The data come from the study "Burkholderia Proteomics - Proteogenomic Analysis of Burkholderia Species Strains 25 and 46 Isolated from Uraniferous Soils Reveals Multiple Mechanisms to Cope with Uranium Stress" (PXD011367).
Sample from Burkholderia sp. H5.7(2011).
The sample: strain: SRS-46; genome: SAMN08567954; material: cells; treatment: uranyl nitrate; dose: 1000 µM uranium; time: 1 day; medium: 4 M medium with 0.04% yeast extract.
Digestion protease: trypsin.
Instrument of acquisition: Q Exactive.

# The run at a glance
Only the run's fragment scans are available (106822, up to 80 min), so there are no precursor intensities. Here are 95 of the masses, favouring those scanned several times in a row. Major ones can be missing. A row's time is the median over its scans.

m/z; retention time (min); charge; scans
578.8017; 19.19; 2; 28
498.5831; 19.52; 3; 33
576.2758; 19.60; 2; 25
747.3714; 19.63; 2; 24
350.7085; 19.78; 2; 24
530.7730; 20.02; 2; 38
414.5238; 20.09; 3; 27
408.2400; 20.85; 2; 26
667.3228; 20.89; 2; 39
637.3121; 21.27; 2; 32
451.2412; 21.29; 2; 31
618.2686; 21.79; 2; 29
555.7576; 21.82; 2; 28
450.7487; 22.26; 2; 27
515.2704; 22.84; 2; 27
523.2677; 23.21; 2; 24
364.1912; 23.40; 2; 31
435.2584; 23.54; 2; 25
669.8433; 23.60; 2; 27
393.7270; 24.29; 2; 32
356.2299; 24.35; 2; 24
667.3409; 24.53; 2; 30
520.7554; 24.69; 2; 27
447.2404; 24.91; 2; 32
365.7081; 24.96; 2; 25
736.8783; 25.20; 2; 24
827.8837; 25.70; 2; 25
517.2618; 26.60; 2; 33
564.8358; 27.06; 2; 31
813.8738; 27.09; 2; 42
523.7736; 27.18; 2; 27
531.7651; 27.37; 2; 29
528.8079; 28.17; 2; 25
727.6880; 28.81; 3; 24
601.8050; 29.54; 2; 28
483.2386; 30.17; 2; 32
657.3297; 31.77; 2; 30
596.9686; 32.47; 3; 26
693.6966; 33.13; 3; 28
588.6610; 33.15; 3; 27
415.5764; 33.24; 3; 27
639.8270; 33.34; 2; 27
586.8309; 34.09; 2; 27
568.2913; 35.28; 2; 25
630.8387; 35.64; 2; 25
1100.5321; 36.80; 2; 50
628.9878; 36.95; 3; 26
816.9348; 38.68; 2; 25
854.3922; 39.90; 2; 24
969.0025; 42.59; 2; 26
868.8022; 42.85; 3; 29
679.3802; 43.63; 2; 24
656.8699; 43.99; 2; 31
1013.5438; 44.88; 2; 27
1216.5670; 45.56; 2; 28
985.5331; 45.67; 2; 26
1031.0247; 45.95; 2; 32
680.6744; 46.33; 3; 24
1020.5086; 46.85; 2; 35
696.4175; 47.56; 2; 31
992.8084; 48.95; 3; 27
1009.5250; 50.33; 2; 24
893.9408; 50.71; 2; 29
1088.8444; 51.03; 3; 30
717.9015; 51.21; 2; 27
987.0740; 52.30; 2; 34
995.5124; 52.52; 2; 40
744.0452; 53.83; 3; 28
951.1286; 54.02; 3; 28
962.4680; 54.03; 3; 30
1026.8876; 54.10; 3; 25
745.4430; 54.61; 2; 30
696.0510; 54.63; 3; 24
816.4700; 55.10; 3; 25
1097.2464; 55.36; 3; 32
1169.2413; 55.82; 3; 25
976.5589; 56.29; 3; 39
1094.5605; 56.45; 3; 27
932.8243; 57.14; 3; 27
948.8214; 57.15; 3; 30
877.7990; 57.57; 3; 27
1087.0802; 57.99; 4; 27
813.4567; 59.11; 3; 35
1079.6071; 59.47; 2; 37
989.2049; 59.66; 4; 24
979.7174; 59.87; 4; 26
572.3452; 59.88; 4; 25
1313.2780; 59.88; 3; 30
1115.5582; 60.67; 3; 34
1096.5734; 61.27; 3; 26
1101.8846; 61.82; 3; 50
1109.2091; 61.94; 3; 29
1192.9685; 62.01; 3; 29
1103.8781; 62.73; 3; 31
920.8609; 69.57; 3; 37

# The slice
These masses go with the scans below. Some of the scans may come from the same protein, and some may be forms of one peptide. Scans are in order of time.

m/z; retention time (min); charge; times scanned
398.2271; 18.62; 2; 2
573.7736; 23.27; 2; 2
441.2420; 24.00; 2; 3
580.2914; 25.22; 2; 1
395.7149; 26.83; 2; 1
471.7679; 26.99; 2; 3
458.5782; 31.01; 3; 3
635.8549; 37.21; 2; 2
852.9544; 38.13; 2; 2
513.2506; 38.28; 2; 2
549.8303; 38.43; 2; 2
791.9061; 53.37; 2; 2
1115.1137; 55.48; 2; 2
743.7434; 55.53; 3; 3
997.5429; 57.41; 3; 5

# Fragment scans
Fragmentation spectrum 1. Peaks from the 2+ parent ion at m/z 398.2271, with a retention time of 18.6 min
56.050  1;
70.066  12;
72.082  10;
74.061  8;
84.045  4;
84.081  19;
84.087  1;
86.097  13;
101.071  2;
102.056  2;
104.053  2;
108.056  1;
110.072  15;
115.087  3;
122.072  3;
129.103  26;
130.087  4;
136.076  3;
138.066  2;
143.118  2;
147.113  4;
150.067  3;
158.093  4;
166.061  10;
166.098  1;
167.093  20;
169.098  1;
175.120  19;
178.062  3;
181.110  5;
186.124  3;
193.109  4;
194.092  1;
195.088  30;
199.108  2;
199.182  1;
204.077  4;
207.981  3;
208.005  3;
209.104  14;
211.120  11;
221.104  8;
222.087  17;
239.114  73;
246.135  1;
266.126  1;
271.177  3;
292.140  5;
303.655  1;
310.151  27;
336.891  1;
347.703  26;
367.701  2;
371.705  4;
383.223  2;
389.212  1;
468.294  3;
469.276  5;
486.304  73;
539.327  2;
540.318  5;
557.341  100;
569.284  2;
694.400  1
Peptide candidates:
#1 THAPTLR - almost certain, 99%
Peaks accounted for:
557.341: y5
239.114: b2
486.304: y4
310.151: b3
347.703: y6++
175.120: y1
110.072: H immonium
209.104: HA internal
86.097: L/I immonium
70.066: P immonium
211.120: a2
74.061: a1
221.104: b2-H2O
181.110: HA-CO internal
540.318: y5-NH3
292.140: b3-H2O
469.276: y4-NH3
158.093: y1-NH3
271.177: y2-NH3
468.294: y4-H2O
199.108: PT internal
539.327: y5-H2O
169.098: AP internal
694.400: y6

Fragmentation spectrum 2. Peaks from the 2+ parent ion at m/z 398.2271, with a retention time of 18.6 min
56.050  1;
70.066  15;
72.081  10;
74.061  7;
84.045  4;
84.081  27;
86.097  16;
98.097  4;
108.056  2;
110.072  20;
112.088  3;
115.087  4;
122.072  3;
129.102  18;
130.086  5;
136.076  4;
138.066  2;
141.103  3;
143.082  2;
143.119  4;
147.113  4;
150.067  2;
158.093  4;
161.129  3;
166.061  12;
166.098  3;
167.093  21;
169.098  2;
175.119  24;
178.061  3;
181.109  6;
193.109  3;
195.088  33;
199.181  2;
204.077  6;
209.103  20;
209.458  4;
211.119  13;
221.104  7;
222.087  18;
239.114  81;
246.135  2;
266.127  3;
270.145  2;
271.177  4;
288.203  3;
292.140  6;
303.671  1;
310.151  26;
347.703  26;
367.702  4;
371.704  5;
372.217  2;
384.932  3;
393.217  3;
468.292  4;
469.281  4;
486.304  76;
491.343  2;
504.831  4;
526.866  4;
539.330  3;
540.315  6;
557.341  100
The same precursor as scan 1 and at about the same time. Recurring here: that scan's b2, b3, y1, y4, y5 and y6++.
Peptide candidates:
#1 THAPTLR - almost certain, 99%
Peaks accounted for:
557.341: y5
239.114: b2
486.304: y4
310.151: b3
347.703: y6++
175.119: y1
110.072: H immonium
209.103: HA internal
86.097: L/I immonium
70.066: P immonium
211.119: a2
221.104: b2-H2O
74.061: a1
540.315: y5-NH3
181.109: HA-CO internal
292.140: b3-H2O
469.281: y4-NH3
468.292: y4-H2O
158.093: y1-NH3
271.177: y2-NH3
539.330: y5-H2O
141.103: AP-CO internal
112.088: R-NH3 immonium
288.203: y2
270.145: APT internal
169.098: AP internal

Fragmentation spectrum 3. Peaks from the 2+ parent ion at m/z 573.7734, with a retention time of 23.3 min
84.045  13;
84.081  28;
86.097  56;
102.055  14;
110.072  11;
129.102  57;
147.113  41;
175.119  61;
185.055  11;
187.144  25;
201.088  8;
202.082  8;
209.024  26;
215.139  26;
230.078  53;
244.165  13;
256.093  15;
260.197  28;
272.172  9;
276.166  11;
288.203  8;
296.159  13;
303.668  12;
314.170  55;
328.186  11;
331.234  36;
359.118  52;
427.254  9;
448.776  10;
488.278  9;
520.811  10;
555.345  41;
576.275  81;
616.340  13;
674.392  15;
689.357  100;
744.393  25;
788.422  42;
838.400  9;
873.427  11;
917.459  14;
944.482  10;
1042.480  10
Peptide candidates:
#1 NDEVIGNETR - almost certain, 99%
Peaks accounted for:
689.357: y6
576.275: y5
175.119: y1
86.097: L/I immonium
230.078: b2
359.118: b3
788.422: y7
102.055: E immonium
917.459: y8
84.045: E-H2O immonium
276.166: y2
202.082: a2

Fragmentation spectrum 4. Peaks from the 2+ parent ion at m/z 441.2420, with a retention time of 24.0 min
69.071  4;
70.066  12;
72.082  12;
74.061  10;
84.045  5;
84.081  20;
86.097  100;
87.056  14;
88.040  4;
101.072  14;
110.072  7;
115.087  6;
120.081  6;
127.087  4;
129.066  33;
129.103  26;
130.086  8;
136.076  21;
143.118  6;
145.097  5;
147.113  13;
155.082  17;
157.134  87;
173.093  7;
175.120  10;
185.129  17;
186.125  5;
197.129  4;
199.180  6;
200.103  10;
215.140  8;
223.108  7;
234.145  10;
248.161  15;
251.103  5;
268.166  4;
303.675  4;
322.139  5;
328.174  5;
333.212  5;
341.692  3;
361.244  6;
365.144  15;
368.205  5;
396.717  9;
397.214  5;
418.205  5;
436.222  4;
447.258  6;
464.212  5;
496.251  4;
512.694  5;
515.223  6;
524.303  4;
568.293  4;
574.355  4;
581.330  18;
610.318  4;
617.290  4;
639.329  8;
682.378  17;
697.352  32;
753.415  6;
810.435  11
Peptide candidates:
#1 AGATGYLTK - almost certain, 99%
Peaks accounted for:
86.097: L/I immonium
129.066: b2
129.103: y1-H2O
136.076: Y immonium
84.081: K-NH3 immonium
581.330: y5
682.378: y6
248.161: y2
101.072: a2
147.113: y1
810.435: y8
200.103: b3
74.061: T immonium
396.717: y8-H2O++
130.086: y1-NH3
753.415: y7
361.244: y3
368.205: y7-H2O++
322.139: TGY internal
524.303: y4
341.692: y6++

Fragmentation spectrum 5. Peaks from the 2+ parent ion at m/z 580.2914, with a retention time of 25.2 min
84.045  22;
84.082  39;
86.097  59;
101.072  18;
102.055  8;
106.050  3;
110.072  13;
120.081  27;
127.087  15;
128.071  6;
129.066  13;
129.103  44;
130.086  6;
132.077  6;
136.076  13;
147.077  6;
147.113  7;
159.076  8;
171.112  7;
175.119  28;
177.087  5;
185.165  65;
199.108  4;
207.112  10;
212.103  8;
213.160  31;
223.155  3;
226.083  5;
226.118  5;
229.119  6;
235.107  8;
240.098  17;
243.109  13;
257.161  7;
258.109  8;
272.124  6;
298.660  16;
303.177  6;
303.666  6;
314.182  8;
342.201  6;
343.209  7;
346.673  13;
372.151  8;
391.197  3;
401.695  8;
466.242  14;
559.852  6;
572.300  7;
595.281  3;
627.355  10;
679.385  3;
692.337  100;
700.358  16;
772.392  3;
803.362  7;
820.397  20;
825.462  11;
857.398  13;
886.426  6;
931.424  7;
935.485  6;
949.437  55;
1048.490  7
Peptide candidates: no confident match

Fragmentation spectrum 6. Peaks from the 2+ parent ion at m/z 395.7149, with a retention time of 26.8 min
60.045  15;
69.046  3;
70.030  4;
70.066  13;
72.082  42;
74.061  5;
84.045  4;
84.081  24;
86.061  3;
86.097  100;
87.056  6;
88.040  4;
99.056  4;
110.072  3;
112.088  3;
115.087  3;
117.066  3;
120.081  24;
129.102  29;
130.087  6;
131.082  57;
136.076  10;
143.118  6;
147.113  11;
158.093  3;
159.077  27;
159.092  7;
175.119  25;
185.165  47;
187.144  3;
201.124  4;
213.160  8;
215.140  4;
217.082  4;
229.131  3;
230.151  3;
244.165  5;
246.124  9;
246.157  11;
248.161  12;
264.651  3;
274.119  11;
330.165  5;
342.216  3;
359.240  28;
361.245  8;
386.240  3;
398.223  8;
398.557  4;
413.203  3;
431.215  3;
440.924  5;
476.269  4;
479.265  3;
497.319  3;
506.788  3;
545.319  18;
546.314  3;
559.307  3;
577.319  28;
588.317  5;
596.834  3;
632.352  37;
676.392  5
Peptide candidates:
#1 SASWIAR - more likely than not, 80%
#2 none of these - less likely, 20%
Peaks accounted for:
86.097: L/I immonium
131.082: a2
632.352: y5
359.240: y3
159.077: b2
175.119: y1
545.319: y4
60.045: a1
246.157: y2
274.119: SW internal
246.124: SW-CO internal
159.092: W immonium
112.088: R-NH3 immonium
158.093: y1-NH3
229.131: y2-NH3
264.651: y4-NH3++
342.216: y3-NH3

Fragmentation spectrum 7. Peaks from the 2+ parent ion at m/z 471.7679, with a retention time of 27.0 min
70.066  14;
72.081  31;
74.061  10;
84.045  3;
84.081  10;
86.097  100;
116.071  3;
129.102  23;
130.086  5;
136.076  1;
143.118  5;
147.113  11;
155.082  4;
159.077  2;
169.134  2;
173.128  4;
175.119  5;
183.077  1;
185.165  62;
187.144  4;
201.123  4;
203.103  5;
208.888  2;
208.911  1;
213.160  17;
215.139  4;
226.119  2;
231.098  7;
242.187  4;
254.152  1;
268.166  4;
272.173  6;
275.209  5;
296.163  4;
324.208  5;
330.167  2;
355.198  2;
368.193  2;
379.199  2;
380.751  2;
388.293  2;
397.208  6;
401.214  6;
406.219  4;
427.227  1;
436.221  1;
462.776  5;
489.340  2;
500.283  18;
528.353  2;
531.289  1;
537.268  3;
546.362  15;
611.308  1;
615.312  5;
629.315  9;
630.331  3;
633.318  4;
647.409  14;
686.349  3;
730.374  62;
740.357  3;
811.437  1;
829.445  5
Peptide candidates: unknown

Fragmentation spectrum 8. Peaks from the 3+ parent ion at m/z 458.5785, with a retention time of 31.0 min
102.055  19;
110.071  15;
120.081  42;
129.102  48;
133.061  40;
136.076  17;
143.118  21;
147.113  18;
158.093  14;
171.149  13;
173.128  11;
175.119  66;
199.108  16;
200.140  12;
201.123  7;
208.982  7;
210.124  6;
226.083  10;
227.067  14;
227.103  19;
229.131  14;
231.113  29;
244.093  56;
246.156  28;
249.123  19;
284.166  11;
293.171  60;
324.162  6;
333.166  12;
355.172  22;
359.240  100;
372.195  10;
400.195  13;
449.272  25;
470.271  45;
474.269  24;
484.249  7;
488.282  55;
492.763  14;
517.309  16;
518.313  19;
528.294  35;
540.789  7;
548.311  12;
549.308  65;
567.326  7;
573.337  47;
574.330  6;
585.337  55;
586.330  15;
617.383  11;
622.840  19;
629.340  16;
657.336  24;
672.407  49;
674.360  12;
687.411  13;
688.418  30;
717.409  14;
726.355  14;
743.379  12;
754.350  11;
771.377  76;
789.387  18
Peptide candidates:
#1 EFLRENPEIAR - almost certain, 99%
Peaks accounted for:
359.240: y3
771.377: b6-H2O
175.119: y1
549.308: y9++
293.171: y5++
244.093: EN internal
488.282: y4
585.337: y5
470.271: y4-H2O
120.081: F immonium
528.294: b4-H2O
246.156: y2
657.336: b5-H2O
227.103: PE internal
249.123: a2
622.840: y10++
102.055: a1
789.387: b6
199.108: PE-CO internal
158.093: y1-NH3
492.763: y8++
229.131: y2-NH3
400.195: REN internal
284.166: y5-H2O++
372.195: b3-H2O
226.083: EN-H2O internal
484.249: y8-NH3++
540.789: y9-NH3++
567.326: y5-H2O

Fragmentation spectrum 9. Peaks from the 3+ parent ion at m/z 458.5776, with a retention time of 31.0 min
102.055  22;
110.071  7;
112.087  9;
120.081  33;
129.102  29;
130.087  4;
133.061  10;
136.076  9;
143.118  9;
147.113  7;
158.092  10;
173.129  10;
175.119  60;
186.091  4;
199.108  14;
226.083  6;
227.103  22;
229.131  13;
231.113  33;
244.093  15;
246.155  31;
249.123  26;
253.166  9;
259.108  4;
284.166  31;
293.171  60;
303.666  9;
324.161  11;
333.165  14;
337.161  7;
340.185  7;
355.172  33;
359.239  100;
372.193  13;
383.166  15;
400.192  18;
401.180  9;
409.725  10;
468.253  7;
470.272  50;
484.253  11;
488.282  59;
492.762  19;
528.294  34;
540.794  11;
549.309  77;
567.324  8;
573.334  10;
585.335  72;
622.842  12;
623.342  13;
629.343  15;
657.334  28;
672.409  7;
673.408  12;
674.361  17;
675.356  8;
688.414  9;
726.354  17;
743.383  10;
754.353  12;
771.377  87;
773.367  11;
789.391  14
The same precursor as scan 8 and at about the same time. The peaks in common include scan 8's y2, y3, y4, y5, y5++, y8++, y9++ and y10++.
Peptide candidates:
#1 EFLRENPEIAR - almost certain, 99%
Peaks accounted for:
359.239: y3
771.377: b6-H2O
549.309: y9++
585.335: y5
175.119: y1
293.171: y5++
488.282: y4
470.272: y4-H2O
528.294: b4-H2O
120.081: F immonium
246.155: y2
284.166: y5-H2O++
657.334: b5-H2O
249.123: a2
227.103: PE internal
102.055: a1
492.762: y8++
400.192: REN internal
244.093: EN internal
789.391: b6
199.108: PE-CO internal
229.131: y2-NH3
372.193: b3-H2O
623.342: y10++ iso1
622.842: y10++
540.794: y9-NH3++
484.253: y8-NH3++
158.092: y1-NH3
112.087: R-NH3 immonium
567.324: y5-H2O
340.185: PEI internal
226.083: EN-H2O internal
259.108: b2-H2O

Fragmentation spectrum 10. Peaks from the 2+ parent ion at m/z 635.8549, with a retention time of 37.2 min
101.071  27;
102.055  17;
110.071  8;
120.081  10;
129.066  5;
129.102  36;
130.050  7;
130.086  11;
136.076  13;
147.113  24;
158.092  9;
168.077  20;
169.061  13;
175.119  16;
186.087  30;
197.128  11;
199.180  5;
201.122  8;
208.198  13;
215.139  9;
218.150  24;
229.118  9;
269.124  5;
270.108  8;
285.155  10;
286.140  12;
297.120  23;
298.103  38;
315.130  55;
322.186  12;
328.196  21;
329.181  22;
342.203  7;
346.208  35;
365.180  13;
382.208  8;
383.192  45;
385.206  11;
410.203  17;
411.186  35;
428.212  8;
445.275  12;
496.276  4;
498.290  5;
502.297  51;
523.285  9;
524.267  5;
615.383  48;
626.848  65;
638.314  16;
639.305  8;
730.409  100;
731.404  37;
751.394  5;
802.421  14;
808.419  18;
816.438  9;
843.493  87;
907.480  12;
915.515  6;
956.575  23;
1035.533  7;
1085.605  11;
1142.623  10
Peptide candidates:
#1 QGEIIDLGVQAK - almost certain, 99%
Peaks accounted for:
730.409: y7
843.493: y8
626.848: parent-H2O++
315.130: b3
502.297: y5
615.383: y6
298.103: b3-NH3
129.102: y1-H2O
411.186: b4-NH3
346.208: y3
186.087: b2
101.071: a1
218.150: y2
147.113: y1
956.575: y9
297.120: b3-H2O
329.181: y3-NH3
328.196: y3-H2O
168.077: b2-H2O
808.419: b8-H2O
102.055: E immonium
410.203: b4-H2O
638.314: b6-H2O
169.061: b2-NH3
907.480: b9-H2O
445.275: y4
286.140: DLG internal
130.086: y1-NH3
385.206: DLGV internal
1085.605: y10
285.155: GVQ internal
158.092: a2
523.285: b5-H2O
229.118: ID internal
201.122: y2-NH3
428.212: b4
639.305: b6-NH3
342.203: IID internal
1035.533: b10-H2O
524.267: b5-NH3
751.394: b7-H2O

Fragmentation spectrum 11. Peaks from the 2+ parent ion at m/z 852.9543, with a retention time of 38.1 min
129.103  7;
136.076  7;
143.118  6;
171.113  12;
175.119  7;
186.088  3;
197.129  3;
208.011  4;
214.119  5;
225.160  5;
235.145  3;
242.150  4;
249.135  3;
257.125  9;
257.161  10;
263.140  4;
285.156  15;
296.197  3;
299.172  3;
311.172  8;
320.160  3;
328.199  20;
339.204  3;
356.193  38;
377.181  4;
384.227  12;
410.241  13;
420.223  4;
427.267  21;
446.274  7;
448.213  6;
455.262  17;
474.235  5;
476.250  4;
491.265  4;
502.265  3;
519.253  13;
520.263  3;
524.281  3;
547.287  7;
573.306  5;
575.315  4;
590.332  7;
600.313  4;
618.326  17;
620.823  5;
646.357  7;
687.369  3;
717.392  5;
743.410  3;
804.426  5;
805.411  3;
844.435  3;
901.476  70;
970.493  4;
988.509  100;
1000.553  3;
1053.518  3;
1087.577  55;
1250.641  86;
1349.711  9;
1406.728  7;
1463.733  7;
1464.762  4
Peptide candidates:
#1 VAAGGVYVSPSAAESLAR - almost certain, 99%
Peaks accounted for:
988.509: b11
1250.641: y12
901.476: b10
1087.577: y11
356.193: b5
427.267: a6
328.199: a5
455.262: b6
618.326: b7
285.156: AGGV internal
171.113: b2
257.125: AAGG internal
1349.711: y13
590.332: a7
175.119: y1
446.274: y4
1406.728: y14
136.076: Y immonium
646.357: y6
143.118: a2
717.392: b8
214.119: GGV internal
804.426: b9
263.140: VY internal
242.150: b3
377.181: GGVY internal
600.313: b7-H2O
970.493: b11-H2O
575.315: y5
235.145: VY-CO internal
186.088: AGG internal
299.172: b4
844.435: parent-NH3++
320.160: GVY internal

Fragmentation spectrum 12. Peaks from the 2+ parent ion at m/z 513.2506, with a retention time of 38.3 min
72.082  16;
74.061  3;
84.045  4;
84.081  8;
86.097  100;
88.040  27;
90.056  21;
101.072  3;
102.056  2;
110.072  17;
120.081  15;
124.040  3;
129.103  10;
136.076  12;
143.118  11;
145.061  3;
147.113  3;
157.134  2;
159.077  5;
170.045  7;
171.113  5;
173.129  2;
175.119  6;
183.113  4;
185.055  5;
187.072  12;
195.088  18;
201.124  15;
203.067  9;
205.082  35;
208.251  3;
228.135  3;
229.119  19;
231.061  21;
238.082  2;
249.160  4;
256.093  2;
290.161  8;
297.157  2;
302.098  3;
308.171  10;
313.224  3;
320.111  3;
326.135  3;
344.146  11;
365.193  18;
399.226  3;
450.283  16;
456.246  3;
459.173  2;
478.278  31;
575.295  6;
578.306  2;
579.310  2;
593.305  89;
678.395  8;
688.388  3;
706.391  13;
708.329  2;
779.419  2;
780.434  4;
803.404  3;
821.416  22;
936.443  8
Peptide candidates:
#1 HGLGIDLDDA - almost certain, 99%
Peaks accounted for:
86.097: L/I immonium
593.305: b6
205.082: y2
478.278: b5
88.040: D immonium
821.416: b8
90.056: y1
231.061: DD internal
229.119: ID internal
195.088: b2
365.193: b4
110.072: H immonium
450.283: a5
201.124: ID-CO internal
706.391: b7
187.072: y2-H2O
143.118: GL-CO internal
344.146: DLD internal
308.171: b3
203.067: DD-CO internal
678.395: a7
936.443: b9
290.161: b3-H2O
575.295: b6-H2O
171.113: GL internal
803.404: b8-H2O
228.135: GLG internal
320.111: y3
302.098: y3-H2O
399.226: LGID internal
297.157: b6++
459.173: DLDD internal

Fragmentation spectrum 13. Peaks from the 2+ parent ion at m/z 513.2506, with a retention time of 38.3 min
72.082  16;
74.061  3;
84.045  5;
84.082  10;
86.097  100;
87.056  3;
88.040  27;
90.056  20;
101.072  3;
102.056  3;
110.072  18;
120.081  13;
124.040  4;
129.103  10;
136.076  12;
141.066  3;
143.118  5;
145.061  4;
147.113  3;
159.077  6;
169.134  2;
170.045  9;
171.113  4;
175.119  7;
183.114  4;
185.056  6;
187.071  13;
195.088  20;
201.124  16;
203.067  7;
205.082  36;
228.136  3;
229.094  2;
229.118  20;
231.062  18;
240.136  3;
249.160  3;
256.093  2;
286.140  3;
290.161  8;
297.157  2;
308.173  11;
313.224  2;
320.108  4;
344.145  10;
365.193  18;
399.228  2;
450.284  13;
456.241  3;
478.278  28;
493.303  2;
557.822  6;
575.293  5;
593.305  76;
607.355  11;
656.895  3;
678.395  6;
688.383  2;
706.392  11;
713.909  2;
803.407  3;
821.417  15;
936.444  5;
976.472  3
The same precursor as scan 12 and at about the same time. The peaks in common include that scan's b6, b6++, b7, b8, b9, y1, y2 and y3.
Peptide candidates:
#1 HGLGIDLDDA - almost certain, 99%
Peaks accounted for:
86.097: L/I immonium
593.305: b6
205.082: y2
478.278: b5
88.040: D immonium
195.088: b2
90.056: y1
229.118: ID internal
110.072: H immonium
365.193: b4
231.062: DD internal
201.124: ID-CO internal
821.417: b8
450.284: a5
187.071: y2-H2O
706.392: b7
308.173: b3
344.145: DLD internal
290.161: b3-H2O
203.067: DD-CO internal
678.395: a7
143.118: GL-CO internal
936.444: b9
575.293: b6-H2O
171.113: GL internal
320.108: y3
286.140: GID internal
228.136: GLG internal
803.407: b8-H2O
297.157: b6++
688.383: b7-H2O

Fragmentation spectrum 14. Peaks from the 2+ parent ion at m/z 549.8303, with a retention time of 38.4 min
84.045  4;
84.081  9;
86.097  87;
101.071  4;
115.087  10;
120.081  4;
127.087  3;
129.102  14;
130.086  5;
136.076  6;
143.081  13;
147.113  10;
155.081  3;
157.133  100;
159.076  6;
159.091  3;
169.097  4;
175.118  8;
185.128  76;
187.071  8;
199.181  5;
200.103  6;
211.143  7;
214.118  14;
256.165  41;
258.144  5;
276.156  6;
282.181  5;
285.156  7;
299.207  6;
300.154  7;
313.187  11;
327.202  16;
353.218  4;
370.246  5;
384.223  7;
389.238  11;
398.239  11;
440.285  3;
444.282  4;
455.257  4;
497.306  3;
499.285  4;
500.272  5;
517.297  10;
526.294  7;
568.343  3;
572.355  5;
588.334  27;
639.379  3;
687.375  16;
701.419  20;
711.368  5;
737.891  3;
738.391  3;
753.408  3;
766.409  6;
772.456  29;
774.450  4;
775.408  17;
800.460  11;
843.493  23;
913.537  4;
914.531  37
Peptide candidates:
#1 ALAAALAQIEK - almost certain, 99%
Peaks accounted for:
157.133: a2
86.097: L/I immonium
185.128: b2
256.165: b3
914.531: y9
772.456: y7
588.334: y5
843.493: y8
701.419: y6
327.202: b4
129.102: y1-H2O
214.118: AAA internal
143.081: AA internal
313.187: LAQ internal
389.238: y3
398.239: b5
147.113: y1
115.087: AA-CO internal
517.297: y4
84.081: K-NH3 immonium
384.223: ALAQ internal
299.207: a4
276.156: y2
200.103: AQ internal
500.272: y4-NH3
130.086: y1-NH3
258.144: y2-H2O
370.246: a5
499.285: y4-H2O
101.071: Q immonium
84.045: E-H2O immonium
Looks chimeric with: GELIDQLGVR, 2+, precursor 550.31. Ions: y1 175.118, b2 187.071, b3 300.154, y5 572.355, y6 687.375, y7 800.460

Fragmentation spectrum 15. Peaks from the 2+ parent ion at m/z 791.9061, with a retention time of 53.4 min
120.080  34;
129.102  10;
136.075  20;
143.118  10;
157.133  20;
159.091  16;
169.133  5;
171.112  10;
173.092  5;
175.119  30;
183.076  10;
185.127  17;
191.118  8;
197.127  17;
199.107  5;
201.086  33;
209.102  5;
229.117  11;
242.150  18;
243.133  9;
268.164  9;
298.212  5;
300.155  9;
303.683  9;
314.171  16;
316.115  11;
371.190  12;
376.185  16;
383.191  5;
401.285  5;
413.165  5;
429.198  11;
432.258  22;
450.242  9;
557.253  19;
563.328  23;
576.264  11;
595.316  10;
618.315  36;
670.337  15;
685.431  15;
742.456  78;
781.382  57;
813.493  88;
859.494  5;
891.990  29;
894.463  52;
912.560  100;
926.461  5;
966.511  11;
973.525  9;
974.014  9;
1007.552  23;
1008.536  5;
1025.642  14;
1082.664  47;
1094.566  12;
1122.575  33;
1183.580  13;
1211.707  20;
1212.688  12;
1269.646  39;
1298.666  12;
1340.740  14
Peptide candidates:
#1 EAIFDILYGEGISR - almost certain, 99%
Peaks accounted for:
781.382: y7
894.463: y8
1269.646: y11
618.315: y6
120.080: F immonium
1122.575: y10
201.086: b2
175.119: y1
1007.552: y9
432.258: y4
136.075: Y immonium
314.171: b3
376.185: IFD internal
576.264: b5
183.076: b2-H2O
300.155: EGI internal
173.092: a2

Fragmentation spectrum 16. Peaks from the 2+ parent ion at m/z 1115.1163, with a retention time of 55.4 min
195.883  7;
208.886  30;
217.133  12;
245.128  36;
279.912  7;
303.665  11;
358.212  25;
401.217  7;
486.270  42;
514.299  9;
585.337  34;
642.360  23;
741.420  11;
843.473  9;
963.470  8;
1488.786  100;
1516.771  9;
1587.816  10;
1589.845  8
Peptide candidates:
#1 GVPFIQVPTTLLSQVDSSVGGK - about even, 60%
#2 none of these - about even, 40%
Peaks accounted for:
1488.786: y15
486.270: PFIQ internal
585.337: PFIQV internal
358.212: PFI internal
642.360: b6
741.420: b7
514.299: b5
963.470: y10
401.217: b4

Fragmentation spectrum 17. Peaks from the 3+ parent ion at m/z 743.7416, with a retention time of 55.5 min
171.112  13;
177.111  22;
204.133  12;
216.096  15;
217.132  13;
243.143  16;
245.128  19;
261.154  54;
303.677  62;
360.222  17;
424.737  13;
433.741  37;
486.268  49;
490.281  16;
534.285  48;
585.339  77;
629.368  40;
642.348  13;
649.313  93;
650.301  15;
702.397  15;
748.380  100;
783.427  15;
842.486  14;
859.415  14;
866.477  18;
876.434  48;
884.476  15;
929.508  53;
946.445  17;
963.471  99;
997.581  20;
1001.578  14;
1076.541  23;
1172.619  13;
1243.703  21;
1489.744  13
Peptide candidates:
#1 GVPFIQVPTTLLSQVDSSVGGK - highly likely, 90%
Peaks accounted for:
748.380: y8
963.471: y10
649.313: y7
585.339: PFIQV internal
261.154: y3
486.268: PFIQ internal
534.285: y6
876.434: y9
245.128: PF internal
360.222: y4
946.445: y10-NH3
243.143: y3-H2O
216.096: SQ internal
859.415: y9-NH3
217.132: PF-CO internal
1172.619: y12-NH3
204.133: y2

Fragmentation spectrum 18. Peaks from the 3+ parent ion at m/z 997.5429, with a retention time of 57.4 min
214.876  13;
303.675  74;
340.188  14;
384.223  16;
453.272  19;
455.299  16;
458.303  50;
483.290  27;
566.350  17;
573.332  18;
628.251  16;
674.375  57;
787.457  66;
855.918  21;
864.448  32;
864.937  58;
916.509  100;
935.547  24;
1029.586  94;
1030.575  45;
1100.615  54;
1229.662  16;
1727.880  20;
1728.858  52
Peptide candidates:
#1 LGVNVPELLISQPDTGEQALEITDALVR - highly likely, 90%
Peaks accounted for:
916.509: y8
1029.586: y9
787.457: y7
674.375: y6
1100.615: y10
458.303: y4
864.448: y16++
483.290: b5
935.547: b9
855.918: y16-NH3++
1727.880: y16
573.332: y5
566.350: PELLI internal
628.251: PDTGEQ internal
384.223: b4

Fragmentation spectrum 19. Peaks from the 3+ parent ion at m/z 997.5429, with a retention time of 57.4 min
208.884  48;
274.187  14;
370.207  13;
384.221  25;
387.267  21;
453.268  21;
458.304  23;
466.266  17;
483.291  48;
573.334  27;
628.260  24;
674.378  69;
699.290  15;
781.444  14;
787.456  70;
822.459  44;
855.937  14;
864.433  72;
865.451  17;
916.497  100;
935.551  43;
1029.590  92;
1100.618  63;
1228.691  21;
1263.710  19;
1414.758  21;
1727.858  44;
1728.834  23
The same precursor as scan 18 and at about the same time. The peaks in common include that scan's y5, y6, y7, y8, y9, y10, y16 and y16++.
Peptide candidates:
#1 LGVNVPELLISQPDTGEQALEITDALVR - almost certain, 99%
Peaks accounted for:
916.497: y8
1029.590: y9
864.433: y16++
787.456: y7
674.378: y6
1100.618: y10
483.291: b5
1727.858: y16
822.459: b8
935.551: b9
573.334: y5
384.221: b4
458.304: y4
453.268: PELL internal
1228.691: y11
1414.758: y13
387.267: y3
1263.710: b12
466.266: b5-NH3
855.937: y16-NH3++
274.187: y2
370.207: GVNV internal

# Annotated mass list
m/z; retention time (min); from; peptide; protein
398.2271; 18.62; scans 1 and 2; THAPTLR; LuxR family transcriptional regulator (A0A118HQE4)
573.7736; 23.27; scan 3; NDEVIGNETR; recA
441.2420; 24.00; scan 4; AGATGYLTK; LuxR family transcriptional regulator (A0A118HQE4)
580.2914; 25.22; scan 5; unknown; -
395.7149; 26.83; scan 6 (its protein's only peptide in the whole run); SASWIAR (uncertain); Glutathione S-transferase (A0A2S8J2S7), if the peptide is right (rests on one peptide)
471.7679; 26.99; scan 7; unknown; -
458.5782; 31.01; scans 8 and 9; EFLRENPEIAR; recA
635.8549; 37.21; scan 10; QGEIIDLGVQAK; recA
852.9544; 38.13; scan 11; VAAGGVYVSPSAAESLAR; a variant or close relative of LuxR family transcriptional regulator (A0A118HQE4)
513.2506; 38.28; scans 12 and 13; HGLGIDLDDA; LuxR family transcriptional regulator (A0A118HQE4)
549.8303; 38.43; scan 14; ALAAALAQIEK; recA
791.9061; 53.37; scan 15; EAIFDILYGEGISR; recA
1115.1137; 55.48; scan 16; GVPFIQVPTTLLSQVDSSVGGK (uncertain); aroB, if the peptide is right
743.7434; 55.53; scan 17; GVPFIQVPTTLLSQVDSSVGGK; aroB
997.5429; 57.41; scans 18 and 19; LGVNVPELLISQPDTGEQALEITDALVR; recA

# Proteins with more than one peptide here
- Scans 1, 2, 4, 11, 12 and 13: 4 peptides of LuxR family transcriptional regulator (WJ33_30045, A0A118HQE4, Burkholderia ubonensis) or of its close relatives.
- Scans 3, 8, 9, 10, 14, 15, 18 and 19: 6 peptides of Protein RecA (recA, P0C7V2, Burkholderia cepacia). These scans cover residues 8-18, 107-134, 234-243, 257-282 and 307-317 of its 347 residues.